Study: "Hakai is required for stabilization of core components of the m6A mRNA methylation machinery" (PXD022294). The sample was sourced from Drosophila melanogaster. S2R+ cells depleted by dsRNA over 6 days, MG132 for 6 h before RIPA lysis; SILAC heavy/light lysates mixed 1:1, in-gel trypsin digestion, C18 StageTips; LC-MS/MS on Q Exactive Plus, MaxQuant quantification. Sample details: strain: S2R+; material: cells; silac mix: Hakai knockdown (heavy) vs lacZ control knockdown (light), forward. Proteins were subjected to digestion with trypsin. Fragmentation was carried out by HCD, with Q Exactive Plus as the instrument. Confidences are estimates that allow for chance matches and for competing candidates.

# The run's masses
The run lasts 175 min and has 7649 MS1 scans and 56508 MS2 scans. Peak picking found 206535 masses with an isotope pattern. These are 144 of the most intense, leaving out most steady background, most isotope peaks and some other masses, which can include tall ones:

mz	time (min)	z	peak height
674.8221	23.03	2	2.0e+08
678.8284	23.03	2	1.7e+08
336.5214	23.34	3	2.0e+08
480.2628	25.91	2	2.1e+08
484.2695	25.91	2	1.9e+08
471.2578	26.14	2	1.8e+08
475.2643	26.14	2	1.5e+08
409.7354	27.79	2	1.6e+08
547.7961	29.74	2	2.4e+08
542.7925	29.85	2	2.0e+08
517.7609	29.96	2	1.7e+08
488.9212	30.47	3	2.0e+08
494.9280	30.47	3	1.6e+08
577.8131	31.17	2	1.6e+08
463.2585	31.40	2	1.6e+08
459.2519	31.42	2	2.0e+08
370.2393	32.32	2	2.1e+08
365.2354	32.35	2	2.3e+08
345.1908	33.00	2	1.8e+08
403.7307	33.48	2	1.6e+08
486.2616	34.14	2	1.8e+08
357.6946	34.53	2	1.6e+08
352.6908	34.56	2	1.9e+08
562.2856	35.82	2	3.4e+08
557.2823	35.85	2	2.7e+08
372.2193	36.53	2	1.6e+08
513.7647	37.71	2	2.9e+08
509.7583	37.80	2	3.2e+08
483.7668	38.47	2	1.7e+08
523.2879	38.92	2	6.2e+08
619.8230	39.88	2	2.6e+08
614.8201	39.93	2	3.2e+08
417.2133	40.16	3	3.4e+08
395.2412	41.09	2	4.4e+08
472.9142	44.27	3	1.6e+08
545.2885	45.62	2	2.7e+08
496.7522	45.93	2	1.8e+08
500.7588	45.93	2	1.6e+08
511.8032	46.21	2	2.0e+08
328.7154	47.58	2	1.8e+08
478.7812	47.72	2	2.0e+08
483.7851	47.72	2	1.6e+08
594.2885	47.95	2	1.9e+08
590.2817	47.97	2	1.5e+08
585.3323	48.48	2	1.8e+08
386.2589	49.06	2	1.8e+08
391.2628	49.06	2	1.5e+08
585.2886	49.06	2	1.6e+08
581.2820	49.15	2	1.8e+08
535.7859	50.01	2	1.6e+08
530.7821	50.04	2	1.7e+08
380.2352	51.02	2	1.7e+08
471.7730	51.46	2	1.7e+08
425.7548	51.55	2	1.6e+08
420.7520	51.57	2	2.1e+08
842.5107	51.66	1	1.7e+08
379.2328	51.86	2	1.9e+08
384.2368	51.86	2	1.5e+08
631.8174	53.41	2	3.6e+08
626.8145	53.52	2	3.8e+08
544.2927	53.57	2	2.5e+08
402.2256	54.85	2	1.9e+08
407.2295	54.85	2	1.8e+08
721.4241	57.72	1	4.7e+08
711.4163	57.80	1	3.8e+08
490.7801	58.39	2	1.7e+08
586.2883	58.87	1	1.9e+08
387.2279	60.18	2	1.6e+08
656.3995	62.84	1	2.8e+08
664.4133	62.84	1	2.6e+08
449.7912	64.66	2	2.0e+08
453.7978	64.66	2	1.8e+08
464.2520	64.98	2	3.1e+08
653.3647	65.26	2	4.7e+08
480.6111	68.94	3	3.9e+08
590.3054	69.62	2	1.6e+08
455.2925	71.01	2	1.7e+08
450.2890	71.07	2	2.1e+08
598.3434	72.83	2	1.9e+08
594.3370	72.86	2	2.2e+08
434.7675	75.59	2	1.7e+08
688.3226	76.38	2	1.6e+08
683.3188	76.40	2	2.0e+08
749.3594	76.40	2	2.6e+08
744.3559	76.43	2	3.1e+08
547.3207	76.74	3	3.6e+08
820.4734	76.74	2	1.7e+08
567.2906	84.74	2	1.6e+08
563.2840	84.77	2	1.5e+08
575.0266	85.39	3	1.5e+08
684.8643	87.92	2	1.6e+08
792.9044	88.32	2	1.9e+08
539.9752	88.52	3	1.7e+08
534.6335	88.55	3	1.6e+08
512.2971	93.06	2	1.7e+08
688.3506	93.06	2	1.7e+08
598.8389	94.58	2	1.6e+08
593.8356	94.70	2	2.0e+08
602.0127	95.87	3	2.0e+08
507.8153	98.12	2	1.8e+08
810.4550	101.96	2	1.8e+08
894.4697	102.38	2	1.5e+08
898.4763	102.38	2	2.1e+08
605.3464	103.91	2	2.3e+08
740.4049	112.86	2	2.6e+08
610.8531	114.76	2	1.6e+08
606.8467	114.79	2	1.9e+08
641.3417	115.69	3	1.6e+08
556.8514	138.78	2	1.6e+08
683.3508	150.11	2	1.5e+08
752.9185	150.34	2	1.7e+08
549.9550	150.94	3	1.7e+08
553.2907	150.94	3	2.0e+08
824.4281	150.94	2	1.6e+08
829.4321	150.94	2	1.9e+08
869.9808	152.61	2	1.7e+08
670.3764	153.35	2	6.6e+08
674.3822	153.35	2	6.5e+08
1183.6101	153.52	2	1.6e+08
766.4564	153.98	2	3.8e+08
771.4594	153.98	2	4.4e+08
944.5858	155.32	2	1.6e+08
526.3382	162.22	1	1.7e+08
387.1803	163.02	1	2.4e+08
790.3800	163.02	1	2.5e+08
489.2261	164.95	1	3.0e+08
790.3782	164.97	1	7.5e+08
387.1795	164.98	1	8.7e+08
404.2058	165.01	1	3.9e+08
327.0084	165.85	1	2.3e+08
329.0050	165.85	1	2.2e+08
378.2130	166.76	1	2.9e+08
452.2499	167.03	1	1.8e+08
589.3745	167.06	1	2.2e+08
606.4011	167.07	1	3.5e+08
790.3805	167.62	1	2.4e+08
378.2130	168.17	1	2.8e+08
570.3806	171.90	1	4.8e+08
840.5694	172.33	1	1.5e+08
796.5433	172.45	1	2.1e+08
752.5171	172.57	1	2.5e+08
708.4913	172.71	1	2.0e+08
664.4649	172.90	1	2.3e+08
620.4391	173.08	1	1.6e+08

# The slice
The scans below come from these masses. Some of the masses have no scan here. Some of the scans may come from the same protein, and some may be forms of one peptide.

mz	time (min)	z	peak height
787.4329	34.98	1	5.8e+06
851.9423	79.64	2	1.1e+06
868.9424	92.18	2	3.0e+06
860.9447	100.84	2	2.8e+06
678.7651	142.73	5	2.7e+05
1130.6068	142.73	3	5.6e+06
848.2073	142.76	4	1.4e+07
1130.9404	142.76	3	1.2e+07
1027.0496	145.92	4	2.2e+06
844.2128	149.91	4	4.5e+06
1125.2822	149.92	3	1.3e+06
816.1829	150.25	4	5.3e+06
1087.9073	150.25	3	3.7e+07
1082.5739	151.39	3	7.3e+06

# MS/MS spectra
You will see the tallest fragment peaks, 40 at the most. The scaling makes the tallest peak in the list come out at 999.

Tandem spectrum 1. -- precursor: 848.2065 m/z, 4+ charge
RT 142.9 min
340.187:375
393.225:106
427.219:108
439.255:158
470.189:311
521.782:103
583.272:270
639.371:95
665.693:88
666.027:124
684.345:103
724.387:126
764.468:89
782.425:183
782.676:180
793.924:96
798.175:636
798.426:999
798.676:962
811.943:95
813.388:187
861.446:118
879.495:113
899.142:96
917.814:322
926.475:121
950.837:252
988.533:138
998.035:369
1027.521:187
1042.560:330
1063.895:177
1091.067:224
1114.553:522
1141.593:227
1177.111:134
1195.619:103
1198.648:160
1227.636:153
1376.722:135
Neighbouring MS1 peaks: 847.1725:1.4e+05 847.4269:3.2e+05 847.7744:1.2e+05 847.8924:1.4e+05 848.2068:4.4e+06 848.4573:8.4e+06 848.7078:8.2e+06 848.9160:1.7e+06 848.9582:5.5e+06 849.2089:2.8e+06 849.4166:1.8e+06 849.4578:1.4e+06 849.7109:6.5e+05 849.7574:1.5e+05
Matches:
1. LSPELVGLDLATGEPM(+15.99)KPVDLGVYDNYIVKK (good, 90%)
Identified fragments: 798.43 [y29++++ isotope], 798.68 [y29++++ 2nd isotope], 798.18 [y29++++], 340.19 [internal PEL], 998.04 [y17++], 1042.56 [y8], 917.81 [y25+++], 950.84 [y26+++], 1141.59 [y20++], 1091.07 [y19++], 1063.90 [y29+++], 1198.65 [y10], 439.26 [internal PELV], 988.53 [y27+++], 1177.11 [y21++], 666.03 [y17+++ isotope], 879.50 [y7], 427.22 [b4], 521.78 [y8++], 811.94 [y14++], 639.37 [b6], 764.47 [y6], 665.69 [y17+++]

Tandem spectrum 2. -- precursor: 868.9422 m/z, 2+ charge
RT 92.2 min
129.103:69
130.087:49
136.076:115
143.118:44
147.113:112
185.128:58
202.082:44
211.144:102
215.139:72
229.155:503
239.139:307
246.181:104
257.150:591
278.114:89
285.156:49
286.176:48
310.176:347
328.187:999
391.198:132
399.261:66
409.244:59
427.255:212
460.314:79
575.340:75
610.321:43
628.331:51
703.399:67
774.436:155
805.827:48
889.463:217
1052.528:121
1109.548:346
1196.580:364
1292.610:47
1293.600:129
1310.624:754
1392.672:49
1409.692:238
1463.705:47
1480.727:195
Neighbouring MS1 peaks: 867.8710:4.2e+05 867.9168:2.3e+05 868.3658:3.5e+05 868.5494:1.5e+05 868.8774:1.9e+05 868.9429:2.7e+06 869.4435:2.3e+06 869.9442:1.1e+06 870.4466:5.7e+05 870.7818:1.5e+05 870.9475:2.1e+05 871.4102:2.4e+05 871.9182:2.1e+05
Matches:
1. (+42.01)-TLAVNSGYDAQDTIVK (fair, 65%)
2. other (speculative, 35%)
Identified fragments: 328.19 [b3], 1310.62 [y12], 257.15 [b2], 229.16 [a2], 1196.58 [y11], 310.18 [b3-H2O], 1109.55 [y10], 239.14 [b2-H2O], 1409.69 [y13], 889.46 [y8], 427.26 [b4], 1480.73 [y14], 774.44 [y7], 1293.60 [y12-NH3], 1052.53 [y9], 136.08 [Imm-Y], 147.11 [y1], 246.18 [y2], 460.31 [y4], 575.34 [y5], 215.14 [internal TI], 129.10 [y1-H2O], 703.40 [y6], 399.26 [a4], 409.24 [b4-H2O], 185.13 [internal LA], 628.33 [b6], 285.16 [internal AVN], 1392.67 [y13-NH3], 130.09 [y1-NH3], 1463.71 [y14-NH3], 1292.61 [y12-H2O], 202.08 [internal NS], 610.32 [b6-H2O]

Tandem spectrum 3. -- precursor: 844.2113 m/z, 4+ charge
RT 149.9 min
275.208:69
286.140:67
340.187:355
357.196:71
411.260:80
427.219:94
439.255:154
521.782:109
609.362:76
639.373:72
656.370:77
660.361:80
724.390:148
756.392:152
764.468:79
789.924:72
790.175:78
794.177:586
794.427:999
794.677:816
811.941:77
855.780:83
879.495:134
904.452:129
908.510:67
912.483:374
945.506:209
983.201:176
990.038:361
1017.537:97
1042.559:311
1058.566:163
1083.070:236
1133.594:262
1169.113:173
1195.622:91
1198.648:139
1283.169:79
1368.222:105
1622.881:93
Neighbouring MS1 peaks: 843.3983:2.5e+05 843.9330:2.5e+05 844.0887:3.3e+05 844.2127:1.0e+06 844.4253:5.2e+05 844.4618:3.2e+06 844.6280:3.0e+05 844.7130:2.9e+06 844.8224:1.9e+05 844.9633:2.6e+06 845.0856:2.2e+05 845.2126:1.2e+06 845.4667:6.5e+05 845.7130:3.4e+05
Relative to scan 1, this peptide measures about 15.98 Da lighter. Shared peaks include that scan's b4, b6, y6, y7, y8, y8++, y10 and y14++. Moved by the same mass, divided by the ion's charge: scan 1's y17++ to 990.04, y17+++ to 660.36, y19++ to 1083.07, y20++ to 1133.59, y21++ to 1169.11.
Matches:
1. LSPELVGLDLATGEPMKPVDLGVYDNYIVKK (firm, 99%)
Identified fragments: 794.43 [y29++++ isotope], 794.68 [y29++++ 2nd isotope], 794.18 [y29++++], 912.48 [y25+++], 990.04 [y17++], 340.19 [internal PEL], 1042.56 [y8], 1133.59 [y20++], 1083.07 [y19++], 945.51 [y26+++], 983.20 [y27+++], 1169.11 [y21++], 1058.57 [y29+++], 439.26 [internal PELV], 1198.65 [y10], 879.50 [y7], 521.78 [y8++], 1368.22 [y25++], 427.22 [b4], 1622.88 [y14], 855.78 [y23+++], 660.36 [y17+++], 1283.17 [y23++], 764.47 [y6], 656.37 [y11++], 811.94 [y14++], 609.36 [internal PELVGL], 639.37 [b6], 357.20 [internal PMK], 275.21 [y2], 286.14 [internal GLD]

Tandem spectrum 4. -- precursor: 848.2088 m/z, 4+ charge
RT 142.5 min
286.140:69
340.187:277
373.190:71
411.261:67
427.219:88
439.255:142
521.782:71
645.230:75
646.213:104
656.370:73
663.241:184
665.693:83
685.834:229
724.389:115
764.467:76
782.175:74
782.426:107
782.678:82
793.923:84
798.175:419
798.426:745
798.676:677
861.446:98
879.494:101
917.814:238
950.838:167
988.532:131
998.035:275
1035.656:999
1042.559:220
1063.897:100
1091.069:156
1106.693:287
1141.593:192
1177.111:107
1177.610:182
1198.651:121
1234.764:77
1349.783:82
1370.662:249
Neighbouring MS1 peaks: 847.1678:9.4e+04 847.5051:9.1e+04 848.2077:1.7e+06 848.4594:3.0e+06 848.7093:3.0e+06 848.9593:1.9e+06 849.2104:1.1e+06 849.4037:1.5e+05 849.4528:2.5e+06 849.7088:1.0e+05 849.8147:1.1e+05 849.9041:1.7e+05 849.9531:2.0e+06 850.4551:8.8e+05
The same precursor as scan 1 and at about the same time. Recurring here: that scan's y19++, y20++, y21++, y25+++, y26+++, y27+++, y29+++ and y29++++.
Matches:
1. LSPELVGLDLATGEPM(+15.99)KPVDLGVYDNYIVKK (good, 90%)
Identified fragments: 798.43 [y29++++ isotope], 798.68 [y29++++ 2nd isotope], 798.18 [y29++++], 340.19 [internal PEL], 998.04 [y17++], 917.81 [y25+++], 1042.56 [y8], 1141.59 [y20++], 1177.61 [y21++ isotope], 950.84 [y26+++], 1091.07 [y19++], 439.26 [internal PELV], 988.53 [y27+++], 1198.65 [y10], 1177.11 [y21++], 879.49 [y7], 1063.90 [y29+++], 427.22 [b4], 665.69 [y17+++], 764.47 [y6], 656.37 [y11++], 373.19 [internal PM(+15.99)K], 521.78 [y8++], 286.14 [internal GLD]

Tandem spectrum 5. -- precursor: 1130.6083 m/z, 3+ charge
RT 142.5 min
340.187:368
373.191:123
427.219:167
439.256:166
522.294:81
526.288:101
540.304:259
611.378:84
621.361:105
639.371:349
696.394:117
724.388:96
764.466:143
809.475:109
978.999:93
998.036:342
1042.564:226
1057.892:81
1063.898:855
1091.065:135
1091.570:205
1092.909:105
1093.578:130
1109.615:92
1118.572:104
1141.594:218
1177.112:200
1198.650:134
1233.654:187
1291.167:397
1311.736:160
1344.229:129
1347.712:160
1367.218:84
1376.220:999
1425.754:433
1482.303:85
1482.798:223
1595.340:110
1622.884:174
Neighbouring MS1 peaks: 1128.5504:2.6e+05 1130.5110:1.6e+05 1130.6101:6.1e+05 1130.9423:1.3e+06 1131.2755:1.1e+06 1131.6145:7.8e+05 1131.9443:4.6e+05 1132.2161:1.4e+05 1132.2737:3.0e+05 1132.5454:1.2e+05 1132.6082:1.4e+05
Same neutral mass as scan 4, at another charge and at about the same time. The peaks in common include scan 4's y6, y8, y10, y17++, y19++, y20++, y21++ and y29+++.
Matches:
1. LSPELVGLDLATGEPM(+15.99)KPVDLGVYDNYIVKK (firm, 99%)
Identified fragments: 1376.22 [y25++], 1063.90 [y29+++], 1425.75 [y26++], 1291.17 [y23++], 340.19 [internal PEL], 639.37 [b6], 998.04 [y17++], 540.30 [b5], 1042.56 [y8], 1482.80 [y27++ isotope], 1141.59 [y20++], 1091.57 [y19++ isotope], 1177.11 [y21++], 1233.65 [y22++], 1622.88 [y14], 427.22 [b4], 439.26 [internal PELV], 1347.71 [y24++], 1311.74 [y11], 764.47 [y6], 1091.07 [y19++], 1198.65 [y10], 1344.23 [y25-CH4SO++], 373.19 [internal PM(+15.99)K], 696.39 [b7], 1595.34 [y29++], 809.48 [b8], 621.36 [b6-H2O], 1092.91 [y30+++], 1482.30 [y27++], 611.38 [a6], 1367.22 [y25-H2O++], 522.29 [b5-H2O]

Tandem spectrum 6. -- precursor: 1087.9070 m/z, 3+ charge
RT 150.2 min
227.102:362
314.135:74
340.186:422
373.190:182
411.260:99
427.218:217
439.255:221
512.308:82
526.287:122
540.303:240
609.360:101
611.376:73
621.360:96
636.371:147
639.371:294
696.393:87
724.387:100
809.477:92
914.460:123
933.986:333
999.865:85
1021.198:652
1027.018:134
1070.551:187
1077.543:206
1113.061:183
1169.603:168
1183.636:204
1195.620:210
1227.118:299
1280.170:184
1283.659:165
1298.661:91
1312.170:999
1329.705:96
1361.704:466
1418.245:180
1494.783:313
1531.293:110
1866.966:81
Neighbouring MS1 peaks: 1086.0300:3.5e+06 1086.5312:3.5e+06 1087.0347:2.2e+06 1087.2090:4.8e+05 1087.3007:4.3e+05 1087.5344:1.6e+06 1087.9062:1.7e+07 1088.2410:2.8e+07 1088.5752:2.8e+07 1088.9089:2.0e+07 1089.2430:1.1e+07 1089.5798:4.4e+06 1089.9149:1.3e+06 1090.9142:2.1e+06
Compared with scan 1, this peptide measures about 128.10 Da lighter. Recurring here: that scan's b4 and b6. Moved by the same mass, divided by the ion's charge: that scan's y6 to 636.37 (y5 here), y8 to 914.46 (y7 here), y10 to 1070.55 (y9 here), y17++ to 933.99 (y16++ here), y19++ to 1027.02 (y18++ here).
Matches:
1. LSPELVGLDLATGEPM(+15.99)KPVDLGVYDNYIVK (firm, 99%)
Identified fragments: 1312.17 [y24++], 1021.20 [y28+++], 1361.70 [y25++], 340.19 [internal PEL], 227.10 [internal PE], 933.99 [y16++], 1494.78 [y13], 1227.12 [y22++], 639.37 [b6], 540.30 [b5], 439.26 [internal PELV], 427.22 [b4], 1077.54 [y19++], 1183.64 [y10], 1070.55 [y9], 1280.17 [y24-CH4SO++], 1113.06 [y20++], 373.19 [internal PM(+15.99)K], 1418.25 [y26++], 1169.60 [y21++], 1283.66 [y23++], 636.37 [y5], 1027.02 [y18++], 914.46 [y7], 1531.29 [y28++], 609.36 [internal PELVGL], 621.36 [b6-H2O], 1329.71 [y25-CH4SO++], 809.48 [b8], 1298.66 [y11], 696.39 [b7], 512.31 [a5], 1866.97 [y16], 314.14 [internal SPE], 611.38 [a6]

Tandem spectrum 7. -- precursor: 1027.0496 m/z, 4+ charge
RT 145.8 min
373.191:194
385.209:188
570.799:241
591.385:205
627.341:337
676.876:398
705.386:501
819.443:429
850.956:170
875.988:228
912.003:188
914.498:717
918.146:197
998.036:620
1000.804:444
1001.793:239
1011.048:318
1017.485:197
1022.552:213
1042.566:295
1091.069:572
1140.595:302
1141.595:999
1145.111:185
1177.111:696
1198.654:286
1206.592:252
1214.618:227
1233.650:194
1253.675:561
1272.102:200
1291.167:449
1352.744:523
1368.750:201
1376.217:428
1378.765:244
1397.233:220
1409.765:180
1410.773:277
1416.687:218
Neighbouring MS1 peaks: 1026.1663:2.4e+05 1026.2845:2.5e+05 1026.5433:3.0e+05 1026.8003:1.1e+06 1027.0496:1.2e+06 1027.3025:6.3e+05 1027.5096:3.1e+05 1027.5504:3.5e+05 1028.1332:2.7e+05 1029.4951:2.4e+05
Matches:
1. LTVEDRLSPELVGLDLATGEPM(+15.99)KPVDLGVYDNYIVKK selected as M+2 (good, 90%)
Identified fragments: 1141.60 [y20++], 914.50 [b8], 1177.11 [b22++], 998.04 [y17++], 1091.07 [y19++], 1253.68 [b11], 1352.74 [b12], 705.39 [b13++], 1291.17 [y23++], 819.44 [b15++], 1376.22 [y25++], 676.88 [b12++], 627.34 [b11++], 1140.60 [b10], 1042.57 [y8], 1198.65 [y10], 1410.77 [b13 isotope], 570.80 [b10++], 875.99 [b16++], 373.19 [internal PM(+15.99)K], 1233.65 [y22++], 385.21 [internal VGLD], 1409.77 [b13]

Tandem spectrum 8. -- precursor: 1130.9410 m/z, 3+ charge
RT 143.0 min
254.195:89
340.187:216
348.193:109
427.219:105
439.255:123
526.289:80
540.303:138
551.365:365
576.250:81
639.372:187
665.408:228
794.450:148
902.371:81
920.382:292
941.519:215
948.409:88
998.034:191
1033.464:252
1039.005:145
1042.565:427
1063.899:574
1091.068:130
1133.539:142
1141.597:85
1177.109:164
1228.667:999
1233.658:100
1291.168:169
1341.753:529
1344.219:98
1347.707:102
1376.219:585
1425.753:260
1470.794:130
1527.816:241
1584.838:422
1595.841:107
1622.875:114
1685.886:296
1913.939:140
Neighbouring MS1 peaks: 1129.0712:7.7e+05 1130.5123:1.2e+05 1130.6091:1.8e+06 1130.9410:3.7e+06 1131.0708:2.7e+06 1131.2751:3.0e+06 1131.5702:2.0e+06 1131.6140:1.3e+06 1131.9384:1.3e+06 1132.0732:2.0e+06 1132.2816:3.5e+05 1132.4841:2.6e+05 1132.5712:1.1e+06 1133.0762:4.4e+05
Matches:
1. LSPELVGLDLATGEPM(+15.99)KPVDLGVYDNYIVKK selected as M+1 (good, 90%)
Identified fragments: 1376.22 [y25++], 1063.90 [y29+++], 1042.57 [y8], 1425.75 [y26++], 340.19 [internal PEL], 998.03 [y17++], 639.37 [b6], 1291.17 [y23++], 1177.11 [y21++], 540.30 [b5], 1091.07 [y19++], 439.26 [internal PELV], 1622.88 [y14], 427.22 [b4], 1347.71 [y24++], 1233.66 [y22++], 1344.22 [y25-CH4SO++], 1141.60 [y20++]

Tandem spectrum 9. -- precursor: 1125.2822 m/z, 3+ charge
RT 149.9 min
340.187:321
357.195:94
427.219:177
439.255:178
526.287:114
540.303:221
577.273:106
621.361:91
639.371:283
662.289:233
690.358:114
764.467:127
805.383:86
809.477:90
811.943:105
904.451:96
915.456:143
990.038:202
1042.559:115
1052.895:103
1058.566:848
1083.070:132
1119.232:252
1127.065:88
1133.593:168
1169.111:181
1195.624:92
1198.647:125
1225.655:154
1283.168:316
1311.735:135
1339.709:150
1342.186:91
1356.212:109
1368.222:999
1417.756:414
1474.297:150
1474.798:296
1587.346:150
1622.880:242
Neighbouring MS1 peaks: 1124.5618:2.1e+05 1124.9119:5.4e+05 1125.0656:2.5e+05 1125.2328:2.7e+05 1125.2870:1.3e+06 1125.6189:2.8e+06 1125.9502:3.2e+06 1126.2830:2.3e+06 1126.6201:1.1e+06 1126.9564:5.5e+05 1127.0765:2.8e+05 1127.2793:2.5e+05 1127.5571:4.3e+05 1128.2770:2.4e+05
The same neutral mass as scan 3, at another charge and at about the same time. Shared peaks include that scan's y14++, y17++, y19++, y20++, y21++, y23++, y25++ and y29+++.
Matches:
1. LSPELVGLDLATGEPMKPVDLGVYDNYIVKK (good, 90%)
Identified fragments: 1368.22 [y25++], 1058.57 [y29+++], 1417.76 [y26++], 340.19 [internal PEL], 1283.17 [y23++], 1474.80 [y27++ isotope], 639.37 [b6], 1622.88 [y14], 540.30 [b5], 990.04 [y17++], 1169.11 [y21++], 439.26 [internal PELV], 427.22 [b4], 1133.59 [y20++], 1225.66 [y22++], 1339.71 [y24++], 1474.30 [y27++], 1587.35 [y29++], 1311.74 [y11], 1083.07 [y19++], 764.47 [y6], 1198.65 [y10], 1042.56 [y8], 811.94 [y14++], 357.20 [internal PMK], 621.36 [b6-H2O], 809.48 [b8]

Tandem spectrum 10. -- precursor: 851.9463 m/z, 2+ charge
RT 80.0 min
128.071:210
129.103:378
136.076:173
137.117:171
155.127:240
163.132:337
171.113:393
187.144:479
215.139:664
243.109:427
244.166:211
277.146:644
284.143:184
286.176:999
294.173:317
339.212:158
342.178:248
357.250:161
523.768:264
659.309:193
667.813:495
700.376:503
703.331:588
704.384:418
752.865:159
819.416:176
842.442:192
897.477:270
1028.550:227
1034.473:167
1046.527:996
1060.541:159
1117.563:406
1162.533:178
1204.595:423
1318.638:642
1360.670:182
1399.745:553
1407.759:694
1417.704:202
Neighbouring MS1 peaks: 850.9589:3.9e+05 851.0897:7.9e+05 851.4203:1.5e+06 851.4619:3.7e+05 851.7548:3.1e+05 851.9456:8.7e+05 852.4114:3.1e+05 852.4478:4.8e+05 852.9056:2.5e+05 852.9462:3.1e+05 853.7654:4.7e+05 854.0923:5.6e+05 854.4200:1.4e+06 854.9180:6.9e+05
Matches:
1. TLAVNSGYDAQDTIVK(+8.01) (firm, 99%)
Identified fragments: 286.18 [b3], 215.14 [b2], 1318.64 [y12], 187.14 [a2], 1204.60 [y11], 1117.56 [y10], 897.48 [y8], 155.13 [y1], 1417.70 [y13], 136.08 [Imm-Y], 137.12 [y1-H2O], 1060.54 [y9]

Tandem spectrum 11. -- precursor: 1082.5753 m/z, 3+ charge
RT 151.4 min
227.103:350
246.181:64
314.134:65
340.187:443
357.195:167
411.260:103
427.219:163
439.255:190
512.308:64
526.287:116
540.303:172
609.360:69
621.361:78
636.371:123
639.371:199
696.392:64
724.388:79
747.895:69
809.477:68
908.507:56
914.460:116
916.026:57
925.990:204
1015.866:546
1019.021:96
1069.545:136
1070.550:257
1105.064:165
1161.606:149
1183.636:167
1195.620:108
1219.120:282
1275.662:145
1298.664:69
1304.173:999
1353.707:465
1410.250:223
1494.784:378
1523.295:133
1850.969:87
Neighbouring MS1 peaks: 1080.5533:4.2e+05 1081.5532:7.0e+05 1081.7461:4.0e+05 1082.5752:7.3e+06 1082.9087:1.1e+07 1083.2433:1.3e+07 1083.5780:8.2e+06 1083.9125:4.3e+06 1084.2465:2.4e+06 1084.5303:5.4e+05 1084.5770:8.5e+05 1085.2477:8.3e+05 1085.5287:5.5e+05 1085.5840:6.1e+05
Relative to scan 6, the neutral mass is about 16.00 Da lighter. Shared peaks include scan 6's b7, b8, y5, y7, y9, y10, y11 and y13. Moved by the same mass, divided by the ion's charge: scan 6's y16 to 1850.97, y16++ to 925.99, y18++ to 1019.02, y19++ to 1069.55, y20++ to 1105.06.
Matches:
1. LSPELVGLDLATGEPMKPVDLGVYDNYIVK (firm, 99%)
Identified fragments: 1304.17 [y24++], 1015.87 [y28+++], 1353.71 [y25++], 340.19 [internal PEL], 1494.78 [y13], 227.10 [internal PE], 1219.12 [y22++], 1070.55 [y9], 1410.25 [y26++], 925.99 [y16++], 639.37 [b6], 439.26 [internal PELV], 540.30 [b5], 1183.64 [y10], 357.20 [internal PMK], 1105.06 [y20++], 427.22 [b4], 1161.61 [y21++], 1275.66 [y23++], 1069.55 [y19++], 1523.30 [y28++], 636.37 [y5], 914.46 [y7], 1019.02 [y18++], 1850.97 [y16], 621.36 [b6-H2O], 747.90 [y13++], 609.36 [internal PELVGL], 1298.66 [y11], 809.48 [b8], 314.13 [internal SPE], 512.31 [a5], 246.18 [y2], 696.39 [b7]

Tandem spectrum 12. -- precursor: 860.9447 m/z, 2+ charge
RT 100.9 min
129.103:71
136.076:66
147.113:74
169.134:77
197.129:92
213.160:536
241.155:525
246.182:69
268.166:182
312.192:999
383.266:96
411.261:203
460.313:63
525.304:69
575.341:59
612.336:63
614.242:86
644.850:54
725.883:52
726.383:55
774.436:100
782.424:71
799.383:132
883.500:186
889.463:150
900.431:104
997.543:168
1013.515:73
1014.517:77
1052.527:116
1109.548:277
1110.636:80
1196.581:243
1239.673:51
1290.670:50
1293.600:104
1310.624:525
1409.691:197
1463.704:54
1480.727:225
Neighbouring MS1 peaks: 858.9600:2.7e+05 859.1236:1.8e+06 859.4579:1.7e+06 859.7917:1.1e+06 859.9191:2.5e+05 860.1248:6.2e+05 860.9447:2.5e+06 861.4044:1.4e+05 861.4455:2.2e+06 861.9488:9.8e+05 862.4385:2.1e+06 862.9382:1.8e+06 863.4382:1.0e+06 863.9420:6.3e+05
Matches:
1. (+26.02)-TLAVNSGYDAQDTIVK (fair, 80%)
2. other (speculative, 20%)
Identified fragments: 312.19 [b3], 213.16 [a2], 1310.62 [y12], 241.16 [b2], 1109.55 [y10], 1196.58 [y11], 1480.73 [y14], 411.26 [b4], 1409.69 [y13], 889.46 [y8], 1052.53 [y9], 1293.60 [y12-NH3], 774.44 [y7], 383.27 [a4], 147.11 [y1], 129.10 [y1-H2O], 246.18 [y2], 525.30 [b5], 136.08 [Imm-Y], 612.34 [b6], 460.31 [y4], 575.34 [y5], 1463.70 [y14-NH3]

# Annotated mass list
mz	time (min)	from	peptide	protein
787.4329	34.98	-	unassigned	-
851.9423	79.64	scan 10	TLAVNSGYDAQDTIVK(+8.01)	CCT6
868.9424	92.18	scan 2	(+42.01)-TLAVNSGYDAQDTIVK (uncertain)	CCT6, if the peptide is right
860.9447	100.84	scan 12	(+26.02)-TLAVNSGYDAQDTIVK (uncertain)	CCT6, if the peptide is right
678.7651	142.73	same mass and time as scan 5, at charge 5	LSPELVGLDLATGEPM(+15.99)KPVDLGVYDNYIVKK	CCT6
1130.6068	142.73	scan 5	LSPELVGLDLATGEPM(+15.99)KPVDLGVYDNYIVKK	CCT6
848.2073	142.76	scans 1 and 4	LSPELVGLDLATGEPM(+15.99)KPVDLGVYDNYIVKK	CCT6
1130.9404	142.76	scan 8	LSPELVGLDLATGEPM(+15.99)KPVDLGVYDNYIVKK selected as M+1	CCT6
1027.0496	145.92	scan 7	LTVEDRLSPELVGLDLATGEPM(+15.99)KPVDLGVYDNYIVKK selected as M+2	CCT6
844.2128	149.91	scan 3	LSPELVGLDLATGEPMKPVDLGVYDNYIVKK	CCT6
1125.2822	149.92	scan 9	LSPELVGLDLATGEPMKPVDLGVYDNYIVKK	CCT6
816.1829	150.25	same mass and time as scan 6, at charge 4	LSPELVGLDLATGEPM(+15.99)KPVDLGVYDNYIVK	CCT6
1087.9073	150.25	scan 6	LSPELVGLDLATGEPM(+15.99)KPVDLGVYDNYIVK	CCT6
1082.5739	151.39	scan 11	LSPELVGLDLATGEPMKPVDLGVYDNYIVK	CCT6

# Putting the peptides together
- Scans 1, 3, 4, 5, 6, 7, 8, 9, 10 and 11: 4 peptides of Chaperonin containing TCP1 subunit 6 (CCT6, Q9VXQ5). These scans cover residues 452-504 of its 533 residues. Scans 2 and 12 may belong here too.